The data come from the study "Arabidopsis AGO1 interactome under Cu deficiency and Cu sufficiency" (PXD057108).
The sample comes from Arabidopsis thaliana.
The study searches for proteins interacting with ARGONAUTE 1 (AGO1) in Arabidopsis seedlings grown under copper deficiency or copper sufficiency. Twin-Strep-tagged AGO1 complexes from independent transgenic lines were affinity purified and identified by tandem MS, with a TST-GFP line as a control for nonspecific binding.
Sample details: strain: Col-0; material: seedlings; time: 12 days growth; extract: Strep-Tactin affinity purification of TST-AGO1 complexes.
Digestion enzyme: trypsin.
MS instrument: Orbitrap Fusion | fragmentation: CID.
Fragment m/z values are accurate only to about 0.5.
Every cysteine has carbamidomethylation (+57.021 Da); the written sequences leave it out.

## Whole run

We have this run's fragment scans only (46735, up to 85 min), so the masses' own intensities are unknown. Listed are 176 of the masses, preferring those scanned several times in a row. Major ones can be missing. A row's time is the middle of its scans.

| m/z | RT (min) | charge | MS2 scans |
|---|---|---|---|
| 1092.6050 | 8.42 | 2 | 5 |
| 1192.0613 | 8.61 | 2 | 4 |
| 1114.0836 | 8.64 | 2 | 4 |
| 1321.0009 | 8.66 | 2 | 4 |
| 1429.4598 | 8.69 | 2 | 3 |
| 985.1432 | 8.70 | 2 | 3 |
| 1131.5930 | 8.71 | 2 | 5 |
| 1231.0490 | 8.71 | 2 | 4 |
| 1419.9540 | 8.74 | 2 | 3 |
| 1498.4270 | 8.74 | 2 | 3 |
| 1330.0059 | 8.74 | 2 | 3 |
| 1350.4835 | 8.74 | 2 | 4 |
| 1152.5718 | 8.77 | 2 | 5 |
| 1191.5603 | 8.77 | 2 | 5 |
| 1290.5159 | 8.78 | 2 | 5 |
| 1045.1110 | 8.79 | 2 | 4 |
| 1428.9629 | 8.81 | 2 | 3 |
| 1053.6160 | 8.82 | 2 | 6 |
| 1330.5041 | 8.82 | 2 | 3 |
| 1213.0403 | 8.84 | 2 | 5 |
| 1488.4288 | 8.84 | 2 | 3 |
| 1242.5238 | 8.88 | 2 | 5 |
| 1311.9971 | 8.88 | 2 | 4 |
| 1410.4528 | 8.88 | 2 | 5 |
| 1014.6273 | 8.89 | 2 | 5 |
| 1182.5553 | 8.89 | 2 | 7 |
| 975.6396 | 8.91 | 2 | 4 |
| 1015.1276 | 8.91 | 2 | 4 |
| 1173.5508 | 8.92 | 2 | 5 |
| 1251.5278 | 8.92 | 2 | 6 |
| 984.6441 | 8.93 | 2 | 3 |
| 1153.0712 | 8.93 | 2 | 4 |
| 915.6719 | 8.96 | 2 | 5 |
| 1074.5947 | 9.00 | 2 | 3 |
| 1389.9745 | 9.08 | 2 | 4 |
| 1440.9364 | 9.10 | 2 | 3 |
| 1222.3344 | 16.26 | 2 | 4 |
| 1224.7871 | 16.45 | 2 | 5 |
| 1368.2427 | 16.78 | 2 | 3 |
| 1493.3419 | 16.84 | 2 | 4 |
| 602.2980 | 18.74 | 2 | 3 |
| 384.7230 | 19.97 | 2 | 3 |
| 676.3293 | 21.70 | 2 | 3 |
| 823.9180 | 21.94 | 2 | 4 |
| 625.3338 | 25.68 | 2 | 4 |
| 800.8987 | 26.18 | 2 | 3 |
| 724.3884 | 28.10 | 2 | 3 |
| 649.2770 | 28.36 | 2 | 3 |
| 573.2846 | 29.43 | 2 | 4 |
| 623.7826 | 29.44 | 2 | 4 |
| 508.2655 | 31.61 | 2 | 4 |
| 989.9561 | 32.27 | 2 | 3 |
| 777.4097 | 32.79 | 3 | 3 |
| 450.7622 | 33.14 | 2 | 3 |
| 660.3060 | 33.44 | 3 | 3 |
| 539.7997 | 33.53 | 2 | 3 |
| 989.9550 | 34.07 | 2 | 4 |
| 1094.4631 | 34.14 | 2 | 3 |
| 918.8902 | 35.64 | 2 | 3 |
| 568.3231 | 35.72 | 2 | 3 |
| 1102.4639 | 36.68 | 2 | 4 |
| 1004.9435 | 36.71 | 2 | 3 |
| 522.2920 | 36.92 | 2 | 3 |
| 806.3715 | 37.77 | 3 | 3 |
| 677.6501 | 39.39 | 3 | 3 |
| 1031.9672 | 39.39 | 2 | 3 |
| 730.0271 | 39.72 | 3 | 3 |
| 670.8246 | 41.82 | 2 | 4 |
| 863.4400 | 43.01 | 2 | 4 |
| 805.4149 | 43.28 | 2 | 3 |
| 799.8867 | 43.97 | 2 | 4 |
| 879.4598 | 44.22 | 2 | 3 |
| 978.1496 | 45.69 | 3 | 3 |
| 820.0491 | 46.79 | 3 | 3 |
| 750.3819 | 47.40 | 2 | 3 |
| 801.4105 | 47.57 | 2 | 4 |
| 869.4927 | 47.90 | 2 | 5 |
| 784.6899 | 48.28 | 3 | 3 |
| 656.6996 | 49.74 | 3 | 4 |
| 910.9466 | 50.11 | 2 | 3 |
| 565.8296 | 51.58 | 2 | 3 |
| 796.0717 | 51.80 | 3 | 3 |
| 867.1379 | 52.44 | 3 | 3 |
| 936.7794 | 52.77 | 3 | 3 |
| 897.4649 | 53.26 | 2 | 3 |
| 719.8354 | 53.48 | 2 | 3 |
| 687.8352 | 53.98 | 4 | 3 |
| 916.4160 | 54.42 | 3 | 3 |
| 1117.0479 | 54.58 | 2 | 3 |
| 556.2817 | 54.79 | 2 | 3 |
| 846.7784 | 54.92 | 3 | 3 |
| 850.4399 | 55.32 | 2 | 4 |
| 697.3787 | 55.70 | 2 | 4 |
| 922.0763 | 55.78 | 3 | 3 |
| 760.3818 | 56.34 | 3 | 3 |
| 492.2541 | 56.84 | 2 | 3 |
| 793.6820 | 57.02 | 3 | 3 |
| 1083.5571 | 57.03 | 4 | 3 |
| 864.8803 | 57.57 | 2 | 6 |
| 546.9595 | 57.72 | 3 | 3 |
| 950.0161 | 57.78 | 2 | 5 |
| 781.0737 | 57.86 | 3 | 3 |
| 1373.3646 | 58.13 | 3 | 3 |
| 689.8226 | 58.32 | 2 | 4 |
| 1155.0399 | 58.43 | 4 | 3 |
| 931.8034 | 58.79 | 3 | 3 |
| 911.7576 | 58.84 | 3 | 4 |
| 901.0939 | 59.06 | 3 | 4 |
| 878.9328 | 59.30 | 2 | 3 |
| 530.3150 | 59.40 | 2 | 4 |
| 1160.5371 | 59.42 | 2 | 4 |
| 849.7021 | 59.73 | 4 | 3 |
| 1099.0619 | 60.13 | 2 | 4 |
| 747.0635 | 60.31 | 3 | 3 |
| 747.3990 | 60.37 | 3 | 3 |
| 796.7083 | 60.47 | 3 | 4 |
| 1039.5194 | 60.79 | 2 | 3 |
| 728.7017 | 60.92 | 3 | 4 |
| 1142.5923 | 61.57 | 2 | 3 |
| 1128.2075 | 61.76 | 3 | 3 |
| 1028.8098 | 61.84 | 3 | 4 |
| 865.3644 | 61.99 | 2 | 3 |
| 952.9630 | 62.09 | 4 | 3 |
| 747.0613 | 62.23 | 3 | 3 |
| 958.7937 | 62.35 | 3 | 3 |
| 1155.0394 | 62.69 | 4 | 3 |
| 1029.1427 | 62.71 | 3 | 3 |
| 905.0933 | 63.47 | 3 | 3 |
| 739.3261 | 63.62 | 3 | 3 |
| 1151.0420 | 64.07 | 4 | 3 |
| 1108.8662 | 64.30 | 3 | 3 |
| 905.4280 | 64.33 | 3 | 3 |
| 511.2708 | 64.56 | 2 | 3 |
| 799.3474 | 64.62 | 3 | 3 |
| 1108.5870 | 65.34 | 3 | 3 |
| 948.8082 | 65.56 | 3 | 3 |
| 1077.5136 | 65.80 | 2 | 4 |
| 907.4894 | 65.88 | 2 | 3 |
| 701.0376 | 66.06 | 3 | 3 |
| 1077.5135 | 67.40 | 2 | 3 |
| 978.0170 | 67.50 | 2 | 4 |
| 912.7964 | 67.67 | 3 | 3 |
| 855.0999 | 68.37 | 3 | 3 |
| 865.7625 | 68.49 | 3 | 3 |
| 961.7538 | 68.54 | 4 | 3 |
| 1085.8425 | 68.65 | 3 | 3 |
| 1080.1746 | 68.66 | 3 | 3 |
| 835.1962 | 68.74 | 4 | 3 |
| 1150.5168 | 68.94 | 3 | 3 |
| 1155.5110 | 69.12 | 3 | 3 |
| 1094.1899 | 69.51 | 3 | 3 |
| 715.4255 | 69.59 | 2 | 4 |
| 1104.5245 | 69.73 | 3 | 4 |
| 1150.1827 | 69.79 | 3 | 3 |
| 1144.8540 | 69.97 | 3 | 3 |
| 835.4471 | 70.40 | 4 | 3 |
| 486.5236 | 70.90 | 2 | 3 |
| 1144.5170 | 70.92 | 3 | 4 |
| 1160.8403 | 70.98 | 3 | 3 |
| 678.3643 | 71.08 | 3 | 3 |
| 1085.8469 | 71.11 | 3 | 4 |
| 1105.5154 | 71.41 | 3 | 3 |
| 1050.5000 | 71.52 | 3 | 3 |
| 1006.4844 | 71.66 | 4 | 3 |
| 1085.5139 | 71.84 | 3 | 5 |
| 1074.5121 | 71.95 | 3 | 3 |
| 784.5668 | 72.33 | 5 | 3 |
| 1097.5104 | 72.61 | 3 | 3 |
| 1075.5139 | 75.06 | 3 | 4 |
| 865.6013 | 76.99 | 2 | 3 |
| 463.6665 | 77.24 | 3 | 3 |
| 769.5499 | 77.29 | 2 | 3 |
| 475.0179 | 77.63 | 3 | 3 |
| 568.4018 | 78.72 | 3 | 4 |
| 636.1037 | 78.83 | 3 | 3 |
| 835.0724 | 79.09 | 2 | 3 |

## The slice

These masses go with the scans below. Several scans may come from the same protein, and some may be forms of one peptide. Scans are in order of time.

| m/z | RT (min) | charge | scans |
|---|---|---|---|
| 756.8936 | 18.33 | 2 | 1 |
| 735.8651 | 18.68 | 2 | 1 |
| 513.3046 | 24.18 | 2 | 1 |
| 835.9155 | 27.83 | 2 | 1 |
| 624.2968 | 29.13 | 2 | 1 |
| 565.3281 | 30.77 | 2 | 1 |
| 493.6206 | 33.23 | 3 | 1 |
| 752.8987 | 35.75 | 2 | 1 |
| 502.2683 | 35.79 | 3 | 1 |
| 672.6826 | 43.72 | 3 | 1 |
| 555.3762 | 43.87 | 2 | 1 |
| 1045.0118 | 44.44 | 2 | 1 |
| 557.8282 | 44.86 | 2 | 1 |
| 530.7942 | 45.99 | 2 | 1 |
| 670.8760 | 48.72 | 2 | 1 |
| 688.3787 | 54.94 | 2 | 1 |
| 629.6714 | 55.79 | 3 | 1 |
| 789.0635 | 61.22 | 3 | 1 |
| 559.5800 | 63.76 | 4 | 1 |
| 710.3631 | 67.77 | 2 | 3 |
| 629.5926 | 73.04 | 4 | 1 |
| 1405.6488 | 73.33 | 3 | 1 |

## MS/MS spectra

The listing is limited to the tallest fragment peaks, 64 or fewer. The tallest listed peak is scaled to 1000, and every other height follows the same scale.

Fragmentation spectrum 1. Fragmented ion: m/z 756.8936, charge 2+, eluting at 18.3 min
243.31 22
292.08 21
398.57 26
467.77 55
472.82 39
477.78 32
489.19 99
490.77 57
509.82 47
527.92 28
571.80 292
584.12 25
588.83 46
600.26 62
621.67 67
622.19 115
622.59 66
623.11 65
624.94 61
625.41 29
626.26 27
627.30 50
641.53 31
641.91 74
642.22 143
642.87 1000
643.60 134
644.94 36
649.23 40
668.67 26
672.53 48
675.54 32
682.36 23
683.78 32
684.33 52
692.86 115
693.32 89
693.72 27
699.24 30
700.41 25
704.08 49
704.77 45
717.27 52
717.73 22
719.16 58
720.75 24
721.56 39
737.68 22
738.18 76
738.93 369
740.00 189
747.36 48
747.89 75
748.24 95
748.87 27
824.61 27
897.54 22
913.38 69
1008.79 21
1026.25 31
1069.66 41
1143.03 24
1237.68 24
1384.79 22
Marked peaks: 571.80: y10++ | 692.86: y12++ | 747.89: precursor-H2O++ | 1069.66: b9 | 1237.68: b11
Peptide matches:
* KLENDQNARPAEK (likely, 65%)

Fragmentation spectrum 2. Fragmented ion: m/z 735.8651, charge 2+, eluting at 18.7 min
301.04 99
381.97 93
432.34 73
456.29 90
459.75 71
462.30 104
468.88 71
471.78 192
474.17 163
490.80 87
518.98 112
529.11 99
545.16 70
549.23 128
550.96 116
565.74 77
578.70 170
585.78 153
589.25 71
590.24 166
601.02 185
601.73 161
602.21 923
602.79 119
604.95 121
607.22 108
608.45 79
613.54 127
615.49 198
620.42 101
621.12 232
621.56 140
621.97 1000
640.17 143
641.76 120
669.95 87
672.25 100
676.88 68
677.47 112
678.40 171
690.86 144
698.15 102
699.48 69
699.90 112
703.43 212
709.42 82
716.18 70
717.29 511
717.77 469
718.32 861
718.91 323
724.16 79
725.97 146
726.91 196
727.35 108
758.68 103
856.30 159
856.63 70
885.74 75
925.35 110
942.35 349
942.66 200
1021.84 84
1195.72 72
Marked peaks: 471.78: y8++ | 529.11: b5 | 615.49: y5 | 724.16: b7-NH3 | 726.91: precursor-H2O++ | 856.30: b8 | 942.35: y8
Peptide matches:
* LNDADPDDKPSKR (probable, 85%)

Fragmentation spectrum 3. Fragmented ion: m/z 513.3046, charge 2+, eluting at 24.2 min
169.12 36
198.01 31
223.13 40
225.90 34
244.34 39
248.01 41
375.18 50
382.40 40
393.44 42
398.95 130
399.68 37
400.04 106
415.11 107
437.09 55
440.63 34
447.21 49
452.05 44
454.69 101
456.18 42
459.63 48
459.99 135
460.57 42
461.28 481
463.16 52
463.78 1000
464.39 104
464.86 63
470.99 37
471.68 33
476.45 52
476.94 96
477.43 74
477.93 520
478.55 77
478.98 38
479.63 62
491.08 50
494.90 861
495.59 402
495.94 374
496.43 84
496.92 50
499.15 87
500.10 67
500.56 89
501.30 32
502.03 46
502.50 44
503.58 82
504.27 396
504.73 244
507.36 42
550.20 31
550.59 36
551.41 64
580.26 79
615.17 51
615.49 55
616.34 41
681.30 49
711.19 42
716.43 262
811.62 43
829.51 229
Marked peaks: 169.12: a2 | 244.34: y2 | 463.78: y9++ | 500.56: y5 | 504.27: precursor-H2O++ | 615.49: y6 | 716.43: y7 | 829.51: y8
Peptide matches:
* VPITDGKAPK (confident, 99%)

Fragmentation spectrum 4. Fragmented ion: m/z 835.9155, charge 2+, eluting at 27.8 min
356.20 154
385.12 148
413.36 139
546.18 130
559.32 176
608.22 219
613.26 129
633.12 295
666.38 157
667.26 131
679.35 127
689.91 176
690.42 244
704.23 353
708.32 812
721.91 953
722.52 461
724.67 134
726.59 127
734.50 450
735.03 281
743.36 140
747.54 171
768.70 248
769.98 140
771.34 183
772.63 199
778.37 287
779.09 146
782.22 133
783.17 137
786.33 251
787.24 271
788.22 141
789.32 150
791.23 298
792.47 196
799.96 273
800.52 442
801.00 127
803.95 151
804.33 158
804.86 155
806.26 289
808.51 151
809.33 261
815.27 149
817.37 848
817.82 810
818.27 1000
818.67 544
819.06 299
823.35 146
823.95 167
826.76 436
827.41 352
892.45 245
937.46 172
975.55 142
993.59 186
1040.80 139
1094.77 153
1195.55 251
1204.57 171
Marked peaks: 546.18: y5 | 559.32: b6-H2O | 633.12: y6 | 734.50: y7 | 786.33: y16++ | 826.76: precursor-H2O++ | 892.45: y9 | 937.46: b10 | 993.59: y10 | 1195.55: y12
Peptide matches:
* VSSTTTTTGTTSSNLGR (confident, 99%)

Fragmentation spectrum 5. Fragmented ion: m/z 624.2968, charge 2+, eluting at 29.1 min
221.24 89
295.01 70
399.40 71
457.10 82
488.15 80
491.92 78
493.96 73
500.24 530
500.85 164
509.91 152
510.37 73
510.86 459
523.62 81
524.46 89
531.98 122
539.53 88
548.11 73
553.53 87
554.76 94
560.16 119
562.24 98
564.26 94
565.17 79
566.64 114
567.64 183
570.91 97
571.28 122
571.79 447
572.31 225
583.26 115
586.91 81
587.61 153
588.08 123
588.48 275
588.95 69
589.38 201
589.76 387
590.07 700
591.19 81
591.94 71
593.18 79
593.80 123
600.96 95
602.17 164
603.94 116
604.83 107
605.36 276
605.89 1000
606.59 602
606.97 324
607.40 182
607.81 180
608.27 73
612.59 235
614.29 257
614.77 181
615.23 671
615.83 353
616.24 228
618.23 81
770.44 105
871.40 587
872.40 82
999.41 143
Marked peaks: 221.24: a2 | 493.96: b8++ | 500.24: y8++ | 548.11: b5-NH3 | 615.23: precursor-H2O++ | 770.44: y6 | 871.40: y7 | 999.41: y8
Peptide matches:
* TFKTSCFNSR (confident, 99%)

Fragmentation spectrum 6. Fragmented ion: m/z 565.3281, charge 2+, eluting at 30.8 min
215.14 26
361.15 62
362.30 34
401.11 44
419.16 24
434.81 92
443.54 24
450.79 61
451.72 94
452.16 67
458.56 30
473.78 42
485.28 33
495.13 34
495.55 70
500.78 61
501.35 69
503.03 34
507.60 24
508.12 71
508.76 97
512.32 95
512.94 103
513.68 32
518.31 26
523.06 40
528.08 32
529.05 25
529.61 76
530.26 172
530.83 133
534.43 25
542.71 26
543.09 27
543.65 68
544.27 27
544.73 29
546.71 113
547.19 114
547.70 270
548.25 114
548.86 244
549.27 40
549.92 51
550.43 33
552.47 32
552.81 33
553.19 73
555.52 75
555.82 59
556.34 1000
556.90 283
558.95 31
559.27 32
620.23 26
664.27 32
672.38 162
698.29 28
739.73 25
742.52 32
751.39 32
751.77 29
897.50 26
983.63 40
Marked peaks: 215.14: a2 | 361.15: y3 | 556.34: precursor-H2O++ | 672.38: y6 | 751.39: b7-H2O
Peptide matches:
* ELSKPVDTLK (confident, 99%)

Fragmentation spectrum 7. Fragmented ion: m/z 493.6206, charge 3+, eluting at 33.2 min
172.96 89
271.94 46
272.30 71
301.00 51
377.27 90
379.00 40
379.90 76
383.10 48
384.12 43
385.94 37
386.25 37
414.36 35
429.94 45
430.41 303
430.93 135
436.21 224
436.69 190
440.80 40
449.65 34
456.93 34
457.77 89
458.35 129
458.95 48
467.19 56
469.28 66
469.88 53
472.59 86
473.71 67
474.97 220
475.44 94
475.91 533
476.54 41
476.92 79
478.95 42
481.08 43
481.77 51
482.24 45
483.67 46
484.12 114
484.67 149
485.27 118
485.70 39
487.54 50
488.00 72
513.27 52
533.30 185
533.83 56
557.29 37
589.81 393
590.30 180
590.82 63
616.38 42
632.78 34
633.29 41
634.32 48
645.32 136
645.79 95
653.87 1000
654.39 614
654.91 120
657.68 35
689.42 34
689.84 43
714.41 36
Marked peaks: 172.96: b2 | 377.27: y6++ | 414.36: b4 | 475.91: b9-H2O++ | 484.67: b9++ | 533.30: y9++ | 589.81: y10++ | 653.87: y11++
Peptide matches:
* TAQLQLAEIKHAR (confident, 99%)

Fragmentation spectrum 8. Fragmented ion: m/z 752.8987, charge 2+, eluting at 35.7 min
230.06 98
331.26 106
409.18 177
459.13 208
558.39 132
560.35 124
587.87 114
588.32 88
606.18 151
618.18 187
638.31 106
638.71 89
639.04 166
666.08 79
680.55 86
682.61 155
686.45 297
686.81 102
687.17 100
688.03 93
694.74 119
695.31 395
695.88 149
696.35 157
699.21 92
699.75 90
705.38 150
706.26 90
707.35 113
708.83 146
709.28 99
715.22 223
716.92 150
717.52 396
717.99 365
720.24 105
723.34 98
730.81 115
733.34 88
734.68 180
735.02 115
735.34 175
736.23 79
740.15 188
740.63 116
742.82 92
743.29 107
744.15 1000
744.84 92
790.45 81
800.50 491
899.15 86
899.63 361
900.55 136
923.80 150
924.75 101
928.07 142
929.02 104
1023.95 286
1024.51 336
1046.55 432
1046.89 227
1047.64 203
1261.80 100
Marked peaks: 230.06: b2 | 331.26: b3 | 459.13: b4 or y4 | 558.39: y5 | 587.87: y11++ | 588.32: b5-H2O | 606.18: b5 | 666.08: b13++ | 686.45: y7 | 695.31: y13++ | 705.38: b6 | 706.26: b6 M+1 | 744.15: precursor-H2O++ | 800.50: y8 | 899.63: y9 | 900.55: y9 M+1 | 1046.55: y10
Peptide matches:
* DNTKFVNGAVVGQR (confident, 99%)

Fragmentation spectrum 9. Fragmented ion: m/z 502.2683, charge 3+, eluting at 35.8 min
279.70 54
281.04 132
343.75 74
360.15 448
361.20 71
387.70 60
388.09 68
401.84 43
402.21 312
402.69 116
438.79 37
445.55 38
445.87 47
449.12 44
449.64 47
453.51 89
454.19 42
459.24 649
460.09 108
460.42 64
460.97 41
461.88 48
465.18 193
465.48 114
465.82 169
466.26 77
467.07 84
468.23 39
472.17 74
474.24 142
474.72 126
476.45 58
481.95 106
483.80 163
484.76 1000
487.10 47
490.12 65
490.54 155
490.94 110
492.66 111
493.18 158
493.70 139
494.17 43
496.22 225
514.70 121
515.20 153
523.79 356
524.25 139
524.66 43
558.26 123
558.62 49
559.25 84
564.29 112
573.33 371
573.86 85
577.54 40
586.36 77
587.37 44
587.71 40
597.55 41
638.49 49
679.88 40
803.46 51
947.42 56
Marked peaks: 343.75: y7++ | 360.15: y3 | 361.20: y3 M+1 | 438.79: b8++ | 459.24: y4 | 460.09: y4 M+1 | 465.18: b9-H2O++ | 474.24: b9++ | 496.22: precursor-H2O+++ | 523.79: y10++ or b10++ | 558.26: y5 | 564.29: b11-H2O++ | 573.33: b11++ | 638.49: y12++ | 947.42: b9
Peptide matches:
* DNTKFVNGAVVGQR (confident, 99%)

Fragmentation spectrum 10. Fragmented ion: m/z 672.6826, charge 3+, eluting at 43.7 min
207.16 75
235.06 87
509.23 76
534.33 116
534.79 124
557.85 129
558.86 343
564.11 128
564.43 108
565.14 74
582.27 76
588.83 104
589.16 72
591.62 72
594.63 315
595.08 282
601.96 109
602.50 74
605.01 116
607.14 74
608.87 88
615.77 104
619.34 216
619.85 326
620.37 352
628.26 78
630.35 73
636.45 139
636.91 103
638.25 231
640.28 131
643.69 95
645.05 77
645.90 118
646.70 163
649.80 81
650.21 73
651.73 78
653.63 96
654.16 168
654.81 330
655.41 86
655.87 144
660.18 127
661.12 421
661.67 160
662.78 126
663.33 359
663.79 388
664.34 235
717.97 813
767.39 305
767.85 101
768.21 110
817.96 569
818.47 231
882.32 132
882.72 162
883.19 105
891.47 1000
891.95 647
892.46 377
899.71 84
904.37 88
Marked peaks: 207.16: a2 | 235.06: b2 | 582.27: b5 | 645.90: y12++ | 661.12: y6 | 717.97: y14++ | 767.39: y15++ | 817.96: y16++ | 891.47: y17++
Peptide matches:
* SFFTVSGEVDSKAIDKSAK (probable, 90%)

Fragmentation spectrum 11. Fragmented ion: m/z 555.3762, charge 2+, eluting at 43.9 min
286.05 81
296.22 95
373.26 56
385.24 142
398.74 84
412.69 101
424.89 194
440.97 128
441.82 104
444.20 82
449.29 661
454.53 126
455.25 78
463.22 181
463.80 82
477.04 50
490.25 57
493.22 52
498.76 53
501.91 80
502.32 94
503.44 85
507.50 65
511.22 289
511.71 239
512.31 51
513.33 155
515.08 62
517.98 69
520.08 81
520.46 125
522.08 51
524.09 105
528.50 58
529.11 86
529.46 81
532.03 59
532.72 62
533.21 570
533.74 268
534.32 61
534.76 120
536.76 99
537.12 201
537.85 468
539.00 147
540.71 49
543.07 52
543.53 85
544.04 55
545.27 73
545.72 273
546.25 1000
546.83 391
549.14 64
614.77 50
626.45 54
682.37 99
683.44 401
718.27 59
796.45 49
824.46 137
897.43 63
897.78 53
Marked peaks: 296.22: b3-H2O | 385.24: y3 | 398.74: y7++ | 449.29: y8++ | 513.33: y4 | 546.25: precursor-H2O++ | 626.45: y5 | 683.44: y6 | 796.45: y7 | 897.43: y8
Peptide matches:
* LVTLGIKPIR (confident, 99%)

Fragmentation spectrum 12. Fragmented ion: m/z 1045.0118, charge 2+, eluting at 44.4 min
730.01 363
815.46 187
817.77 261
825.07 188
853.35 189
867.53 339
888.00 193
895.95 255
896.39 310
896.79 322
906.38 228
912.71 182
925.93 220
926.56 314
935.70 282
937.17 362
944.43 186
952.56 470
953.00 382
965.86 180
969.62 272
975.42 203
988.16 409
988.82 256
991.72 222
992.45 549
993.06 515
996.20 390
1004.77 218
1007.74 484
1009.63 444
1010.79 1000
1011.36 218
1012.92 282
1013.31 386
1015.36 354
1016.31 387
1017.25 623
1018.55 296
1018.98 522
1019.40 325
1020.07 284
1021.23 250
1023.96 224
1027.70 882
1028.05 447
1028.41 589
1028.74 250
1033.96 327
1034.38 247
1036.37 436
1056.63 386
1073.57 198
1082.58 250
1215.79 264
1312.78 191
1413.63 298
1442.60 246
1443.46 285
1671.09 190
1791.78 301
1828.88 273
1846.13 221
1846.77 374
Marked peaks: 867.53: y15++ | 896.39: y16++ | 952.56: y17++ | 1036.37: precursor-H2O++ | 1828.88: b17-NH3
Peptide matches:
* GQIGSNGFQQSSHLFQEPK (probable, 90%)

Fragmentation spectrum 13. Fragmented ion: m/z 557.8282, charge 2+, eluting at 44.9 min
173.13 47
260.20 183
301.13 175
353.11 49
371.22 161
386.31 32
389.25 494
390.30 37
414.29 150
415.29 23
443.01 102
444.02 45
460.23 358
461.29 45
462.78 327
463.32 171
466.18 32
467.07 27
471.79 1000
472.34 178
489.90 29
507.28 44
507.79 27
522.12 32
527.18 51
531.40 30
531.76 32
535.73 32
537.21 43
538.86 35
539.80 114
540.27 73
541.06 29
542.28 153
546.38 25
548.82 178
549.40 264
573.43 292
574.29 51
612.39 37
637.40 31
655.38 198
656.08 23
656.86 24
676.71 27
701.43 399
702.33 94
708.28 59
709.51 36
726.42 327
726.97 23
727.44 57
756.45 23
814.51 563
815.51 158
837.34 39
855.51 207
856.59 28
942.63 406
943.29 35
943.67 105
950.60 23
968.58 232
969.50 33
Against scan 7, this peptide measures about 364.20 Da lighter. Shared peaks include scan 7's b2 and b4. Shifted by that mass, divided by the ion's charge: scan 7's y11++ to 471.79 (y8++ here).
Marked peaks: 173.13: b2 | 260.20: y2 | 301.13: b3 | 371.22: y3-H2O | 386.31: a4 | 389.25: y3 | 390.30: y3 M+1 | 414.29: b4 | 415.29: b4 M+1 | 460.23: y4 | 461.29: y4 M+1 | 462.78: y8-H2O++ | 471.79: y8++ | 507.28: y9++ | 542.28: b5 | 548.82: precursor-H2O++ | 573.43: y5 | 574.29: y5 M+1 | 637.40: b6-H2O | 655.38: b6 | 701.43: y6 | 702.33: y6 M+1 | 726.42: b7 | 814.51: y7 | 815.51: y7 M+1 | 855.51: b8 | 856.59: b8 M+1 | 942.63: y8 | 950.60: b9-H2O | 968.58: b9 | 969.50: b9 M+1
Peptide matches:
* TAQLQLAEIK (confident, 99%)

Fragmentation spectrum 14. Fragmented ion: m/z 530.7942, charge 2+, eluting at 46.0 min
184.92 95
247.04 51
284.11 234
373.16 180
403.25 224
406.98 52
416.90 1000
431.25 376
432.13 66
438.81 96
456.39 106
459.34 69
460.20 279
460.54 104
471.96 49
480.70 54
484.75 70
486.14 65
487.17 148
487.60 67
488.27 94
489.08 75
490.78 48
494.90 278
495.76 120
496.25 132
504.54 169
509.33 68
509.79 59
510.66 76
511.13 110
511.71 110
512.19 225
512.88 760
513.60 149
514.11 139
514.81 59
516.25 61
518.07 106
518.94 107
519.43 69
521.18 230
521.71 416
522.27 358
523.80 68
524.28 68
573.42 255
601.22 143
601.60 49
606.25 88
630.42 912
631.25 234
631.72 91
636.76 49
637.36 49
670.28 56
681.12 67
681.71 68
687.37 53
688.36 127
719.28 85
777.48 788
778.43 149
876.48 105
Marked peaks: 184.92: b2 | 284.11: b3 | 373.16: y3 | 403.25: a4 | 431.25: b4 | 432.13: b4 M+1 | 438.81: y8++ | 460.20: y4 | 487.17: y9++ | 521.71: precursor-H2O++ | 573.42: y5 | 601.22: b6 | 630.42: y6 | 631.25: y6 M+1 | 670.28: b7-H2O | 688.36: b7 | 777.48: y7 | 778.43: y7 M+1 | 876.48: y8
Peptide matches:
* SPVFGLSPTR (confident, 99%)

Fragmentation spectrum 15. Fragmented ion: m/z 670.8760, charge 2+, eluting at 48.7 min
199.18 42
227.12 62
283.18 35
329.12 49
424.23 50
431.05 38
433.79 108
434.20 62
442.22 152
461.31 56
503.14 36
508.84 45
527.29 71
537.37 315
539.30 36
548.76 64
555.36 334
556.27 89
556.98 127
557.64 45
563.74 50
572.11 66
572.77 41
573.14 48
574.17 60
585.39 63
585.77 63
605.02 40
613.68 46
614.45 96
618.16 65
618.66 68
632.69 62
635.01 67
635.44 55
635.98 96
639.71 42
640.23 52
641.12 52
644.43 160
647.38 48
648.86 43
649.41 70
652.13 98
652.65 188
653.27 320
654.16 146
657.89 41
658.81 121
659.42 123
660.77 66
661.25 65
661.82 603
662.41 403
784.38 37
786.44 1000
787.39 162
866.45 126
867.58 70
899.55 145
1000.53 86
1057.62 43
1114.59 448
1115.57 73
Marked peaks: 199.18: a2 | 227.12: b2 | 329.12: y3-H2O | 424.23: b5-H2O | 442.22: b5 | 461.31: y4 | 537.37: b6-H2O | 555.36: b6 | 556.27: b6 M+1 | 614.45: y12++ | 661.82: precursor-H2O++ | 786.44: y7 | 787.39: y7 M+1 | 899.55: y8 | 1000.53: y9 | 1057.62: y10 | 1114.59: y11 | 1115.57: y11 M+1
Peptide matches:
* IIGGTIPDINAEK (confident, 99%)

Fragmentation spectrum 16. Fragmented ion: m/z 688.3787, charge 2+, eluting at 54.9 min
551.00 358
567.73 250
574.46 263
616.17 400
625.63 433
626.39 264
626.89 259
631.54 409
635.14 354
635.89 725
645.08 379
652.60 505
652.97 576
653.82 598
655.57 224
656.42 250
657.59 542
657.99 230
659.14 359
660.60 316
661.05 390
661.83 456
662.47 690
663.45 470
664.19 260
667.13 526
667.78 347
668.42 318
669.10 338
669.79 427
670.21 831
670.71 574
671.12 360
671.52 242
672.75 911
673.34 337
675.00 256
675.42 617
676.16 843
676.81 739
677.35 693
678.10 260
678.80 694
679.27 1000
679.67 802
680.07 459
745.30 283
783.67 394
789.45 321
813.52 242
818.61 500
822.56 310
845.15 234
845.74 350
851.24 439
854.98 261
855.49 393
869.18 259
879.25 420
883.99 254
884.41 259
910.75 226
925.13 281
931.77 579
Marked peaks: 574.46: y5 | 673.34: b6 | 679.27: precursor-H2O++ | 818.61: y7
Peptide matches:
* (pyro)-QYAVLDEKVLSK (probable, 90%)

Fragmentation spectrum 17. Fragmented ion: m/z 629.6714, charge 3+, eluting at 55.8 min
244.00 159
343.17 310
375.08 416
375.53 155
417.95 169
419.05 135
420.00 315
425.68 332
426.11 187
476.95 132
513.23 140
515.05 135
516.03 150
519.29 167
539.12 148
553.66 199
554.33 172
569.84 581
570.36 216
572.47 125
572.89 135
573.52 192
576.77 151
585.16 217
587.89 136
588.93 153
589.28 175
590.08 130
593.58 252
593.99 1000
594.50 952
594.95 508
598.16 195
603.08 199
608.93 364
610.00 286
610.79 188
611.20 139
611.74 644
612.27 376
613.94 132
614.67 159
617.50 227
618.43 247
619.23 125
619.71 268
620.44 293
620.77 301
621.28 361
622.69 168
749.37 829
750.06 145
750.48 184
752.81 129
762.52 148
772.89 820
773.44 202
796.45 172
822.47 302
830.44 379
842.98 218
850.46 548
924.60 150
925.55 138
Marked peaks: 244.00: b3 | 343.17: b4 | 425.68: y7++ | 519.29: b11++ | 569.84: b12++ | 618.43: b13++ | 749.37: y6 | 772.89: y14++ | 822.47: y15++ | 850.46: y7 | 924.60: b10
Peptide matches:
* SGVVPSQIGVITPYEGQR (probable, 90%)

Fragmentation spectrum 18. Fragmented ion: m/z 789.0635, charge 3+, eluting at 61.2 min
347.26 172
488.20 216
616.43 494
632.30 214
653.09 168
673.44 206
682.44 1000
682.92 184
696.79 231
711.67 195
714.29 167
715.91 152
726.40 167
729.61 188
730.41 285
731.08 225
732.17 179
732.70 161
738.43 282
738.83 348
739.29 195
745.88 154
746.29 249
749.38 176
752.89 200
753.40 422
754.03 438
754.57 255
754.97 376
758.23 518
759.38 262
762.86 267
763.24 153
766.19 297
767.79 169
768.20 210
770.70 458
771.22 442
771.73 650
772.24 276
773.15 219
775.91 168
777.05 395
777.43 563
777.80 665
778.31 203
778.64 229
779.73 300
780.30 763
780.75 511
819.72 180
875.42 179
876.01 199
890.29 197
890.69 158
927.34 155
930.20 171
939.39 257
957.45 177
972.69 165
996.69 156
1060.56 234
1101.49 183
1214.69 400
Marked peaks: 488.20: y4 | 616.43: y5 | 653.09: b12-H2O++ | 729.61: y6 or y13-H2O++ | 738.83: y13++ | 777.43: b7 | 875.42: b16++ | 890.69: b8 | 939.39: b17++ | 972.69: y8 | 996.69: b18++
Peptide matches:
* SKDIMSDIPTFSAENLQNNLK (probable, 90%)

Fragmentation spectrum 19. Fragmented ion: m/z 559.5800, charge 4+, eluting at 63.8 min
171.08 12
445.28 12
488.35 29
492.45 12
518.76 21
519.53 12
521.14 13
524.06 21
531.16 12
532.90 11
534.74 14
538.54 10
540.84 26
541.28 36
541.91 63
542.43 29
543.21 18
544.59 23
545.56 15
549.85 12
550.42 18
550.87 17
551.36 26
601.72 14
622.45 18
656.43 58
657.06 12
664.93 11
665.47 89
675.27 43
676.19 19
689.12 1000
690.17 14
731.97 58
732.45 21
Marked peaks: no ion series assigned
Peptide matches: unassigned

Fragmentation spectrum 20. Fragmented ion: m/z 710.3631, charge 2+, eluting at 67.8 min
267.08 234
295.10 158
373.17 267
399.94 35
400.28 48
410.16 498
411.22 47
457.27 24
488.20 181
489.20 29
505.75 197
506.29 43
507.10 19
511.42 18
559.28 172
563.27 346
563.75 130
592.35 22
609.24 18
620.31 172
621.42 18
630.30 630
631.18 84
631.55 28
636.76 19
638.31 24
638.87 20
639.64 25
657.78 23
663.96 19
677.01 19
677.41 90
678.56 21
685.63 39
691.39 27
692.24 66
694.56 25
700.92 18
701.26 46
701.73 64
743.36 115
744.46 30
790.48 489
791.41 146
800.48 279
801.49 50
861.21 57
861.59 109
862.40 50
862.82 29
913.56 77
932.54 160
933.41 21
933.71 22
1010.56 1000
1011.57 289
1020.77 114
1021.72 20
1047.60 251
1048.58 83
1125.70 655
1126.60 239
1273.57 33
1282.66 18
Marked peaks: 267.08: a2 | 295.10: b2 | 373.17: y3 | 410.16: b3 | 411.22: b3 M+1 | 457.27: y9++ | 488.20: y4 | 505.75: y10++ | 559.28: y5 | 563.27: y11++ | 592.35: a5 | 620.31: b5 | 621.42: b5 M+1 | 630.30: y6 | 631.18: y6 M+1 | 677.41: b6 | 678.56: b6 M+1 | 743.36: y7 | 744.46: y7 M+1 | 790.48: b7 | 791.41: b7 M+1 | 800.48: y8 | 801.49: y8 M+1 | 861.59: b8 | 862.40: b8 M+1 | 913.56: y9 | 932.54: b9 | 933.41: b9 M+1 | 1010.56: y10 | 1011.57: y10 M+1 | 1047.60: b10 | 1048.58: b10 M+1 | 1125.70: y11 | 1273.57: b12
Peptide matches:
* FFDPLGLAADPEK (confident, 99%)

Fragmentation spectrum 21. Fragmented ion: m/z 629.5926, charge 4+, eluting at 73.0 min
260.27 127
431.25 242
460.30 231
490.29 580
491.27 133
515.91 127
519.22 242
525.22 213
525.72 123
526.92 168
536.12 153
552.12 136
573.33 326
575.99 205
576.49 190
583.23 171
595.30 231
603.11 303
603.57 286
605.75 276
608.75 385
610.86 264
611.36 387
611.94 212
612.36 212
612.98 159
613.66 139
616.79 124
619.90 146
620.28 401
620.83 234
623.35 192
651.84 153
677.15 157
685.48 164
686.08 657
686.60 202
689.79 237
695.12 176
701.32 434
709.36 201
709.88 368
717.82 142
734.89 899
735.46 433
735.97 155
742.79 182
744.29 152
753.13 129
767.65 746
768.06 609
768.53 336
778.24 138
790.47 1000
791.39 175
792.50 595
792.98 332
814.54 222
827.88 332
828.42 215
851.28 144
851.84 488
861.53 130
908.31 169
Compared with scan 20, the neutral mass is about 1095.63 Da heavier. Recurring here: scan 20's b5, b7 and b8.
Marked peaks: 260.27: y2 | 460.30: y4 | 490.29: y13+++ | 573.33: y5 | 620.28: b5 | 686.60: y12++ | 701.32: y6 or b13++ | 734.89: y13++ | 790.47: b7 | 791.39: b7 M+1 | 792.50: y14++ | 814.54: y7 | 827.88: y15++ | 851.84: b16++ | 861.53: b8
Peptide matches:
* FFDPLGLAADPEKTAQLQLAEIK (confident, 99%)

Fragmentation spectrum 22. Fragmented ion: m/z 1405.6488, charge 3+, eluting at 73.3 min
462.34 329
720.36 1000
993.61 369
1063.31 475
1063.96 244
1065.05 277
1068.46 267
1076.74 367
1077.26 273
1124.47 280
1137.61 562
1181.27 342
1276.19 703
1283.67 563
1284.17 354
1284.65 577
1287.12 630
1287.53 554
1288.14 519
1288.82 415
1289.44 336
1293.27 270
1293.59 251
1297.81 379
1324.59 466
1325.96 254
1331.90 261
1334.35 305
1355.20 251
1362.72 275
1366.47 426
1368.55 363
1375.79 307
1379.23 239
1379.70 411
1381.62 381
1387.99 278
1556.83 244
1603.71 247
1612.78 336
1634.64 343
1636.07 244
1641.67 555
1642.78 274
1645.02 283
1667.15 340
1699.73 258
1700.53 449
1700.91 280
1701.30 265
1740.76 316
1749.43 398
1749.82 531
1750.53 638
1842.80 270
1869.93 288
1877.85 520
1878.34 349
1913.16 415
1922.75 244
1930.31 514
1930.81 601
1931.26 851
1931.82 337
Marked peaks: 462.34: y4 | 1068.46: y20-NH3++ or y20-H2O++ | 1077.26: y20++ | 1283.67: y11 | 1287.53: b24++ | 1387.99: b26++ | 1634.64: y30++ | 1699.73: y31++ | 1749.43: y32++ | 1930.31: y35++
Peptide matches:
* GADIPTYVMGVNEQDYGHDVANIISNASCTTN(deam)CLAPFAK (unlikely, 30%)
* GADIPTYVMGVNEQDYGHDVAN(deam)IISNASCTTNCLAPFAK (unlikely, 10%)
* GADIPTYVMGVNEQDYGHDVANIISN(deam)ASCTTNCLAPFAK (unlikely, 5%)
* GADIPTYVMGVN(deam)EQDYGHDVANIISNASCTTNCLAPFAK (unlikely, 5%)
These differ only in where the modification sits.

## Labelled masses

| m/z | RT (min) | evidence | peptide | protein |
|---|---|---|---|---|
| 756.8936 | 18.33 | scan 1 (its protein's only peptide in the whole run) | KLENDQNARPAEK (uncertain) | MTA, if the peptide is right (rests on one peptide) |
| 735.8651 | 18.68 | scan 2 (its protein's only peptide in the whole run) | LNDADPDDKPSKR | hypothetical protein (A0A7G2EPN7) (rests on one peptide) |
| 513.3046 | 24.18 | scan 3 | VPITDGKAPK | Metal ion-binding protein (F4IX22) |
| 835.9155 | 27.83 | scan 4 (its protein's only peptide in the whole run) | VSSTTTTTGTTSSNLGR | Uncharacterized protein (A0A178V2Y5) (rests on one peptide) |
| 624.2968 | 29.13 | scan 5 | TFKTSCFNSR | TOC75-3 |
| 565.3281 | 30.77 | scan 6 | ELSKPVDTLK | Metal ion-binding protein (F4IX22) |
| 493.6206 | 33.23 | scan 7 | TAQLQLAEIKHAR | LHCB4.1 |
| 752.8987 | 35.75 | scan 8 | DNTKFVNGAVVGQR | TOC75-3 |
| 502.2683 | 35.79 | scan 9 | DNTKFVNGAVVGQR | TOC75-3 |
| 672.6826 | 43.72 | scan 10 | SFFTVSGEVDSKAIDKSAK | VDAC3 |
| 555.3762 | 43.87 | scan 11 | LVTLGIKPIR | UPF1 |
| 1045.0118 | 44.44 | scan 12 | GQIGSNGFQQSSHLFQEPK | ML5 |
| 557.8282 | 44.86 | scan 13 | TAQLQLAEIK | LHCB4.1 |
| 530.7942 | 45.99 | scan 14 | SPVFGLSPTR | ML5 |
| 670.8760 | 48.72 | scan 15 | IIGGTIPDINAEK | At1g33170 |
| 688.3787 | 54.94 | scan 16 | (pyro)-QYAVLDEKVLSK | RTNLB1 |
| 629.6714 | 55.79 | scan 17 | SGVVPSQIGVITPYEGQR | UPF1 |
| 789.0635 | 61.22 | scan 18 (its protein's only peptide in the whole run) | SKDIMSDIPTFSAENLQNNLK | ER membrane protein complex subunit 6 (Q9FGZ2) (rests on one peptide) |
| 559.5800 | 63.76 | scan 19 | no label | - |
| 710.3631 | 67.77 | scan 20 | FFDPLGLAADPEK | LHCB4.1 |
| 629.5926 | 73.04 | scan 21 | FFDPLGLAADPEKTAQLQLAEIK | LHCB4.1 |
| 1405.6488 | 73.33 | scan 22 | GADIPTYVMGVNEQDYGHDVANIISNASCTTN(deam)CLAPFAK (only a guess) | GAPB, if the peptide is right |

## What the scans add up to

- Scans 3 and 6: 2 peptides of Metal ion-binding protein (At3g62010, F4IX22). These scans cover residues 613-622 and 968-977 of its 1254 residues.
- Scans 5, 8 and 9: 2 peptides of Protein TOC75-3, chloroplastic (TOC75-3, Q9STE8). These scans cover residues 531-540 and 637-650 of its 818 residues.
- Scans 7, 13, 20 and 21: 4 peptides of Chlorophyll a-b binding protein CP29.1, chloroplastic (LHCB4.1, Q07473). These scans cover residues 222-247 of its 290 residues.
- Scans 11 and 17: 2 peptides of Regulator of nonsense transcripts 1 homolog (UPF1, Q9FJR0). These scans cover residues 708-717 and 803-820 of its 1254 residues.
- Scans 12 and 14: 2 peptides of Protein MEI2-like 5 (ML5, Q8VWF5). These scans cover residues 384-393 and 419-437 of its 800 residues.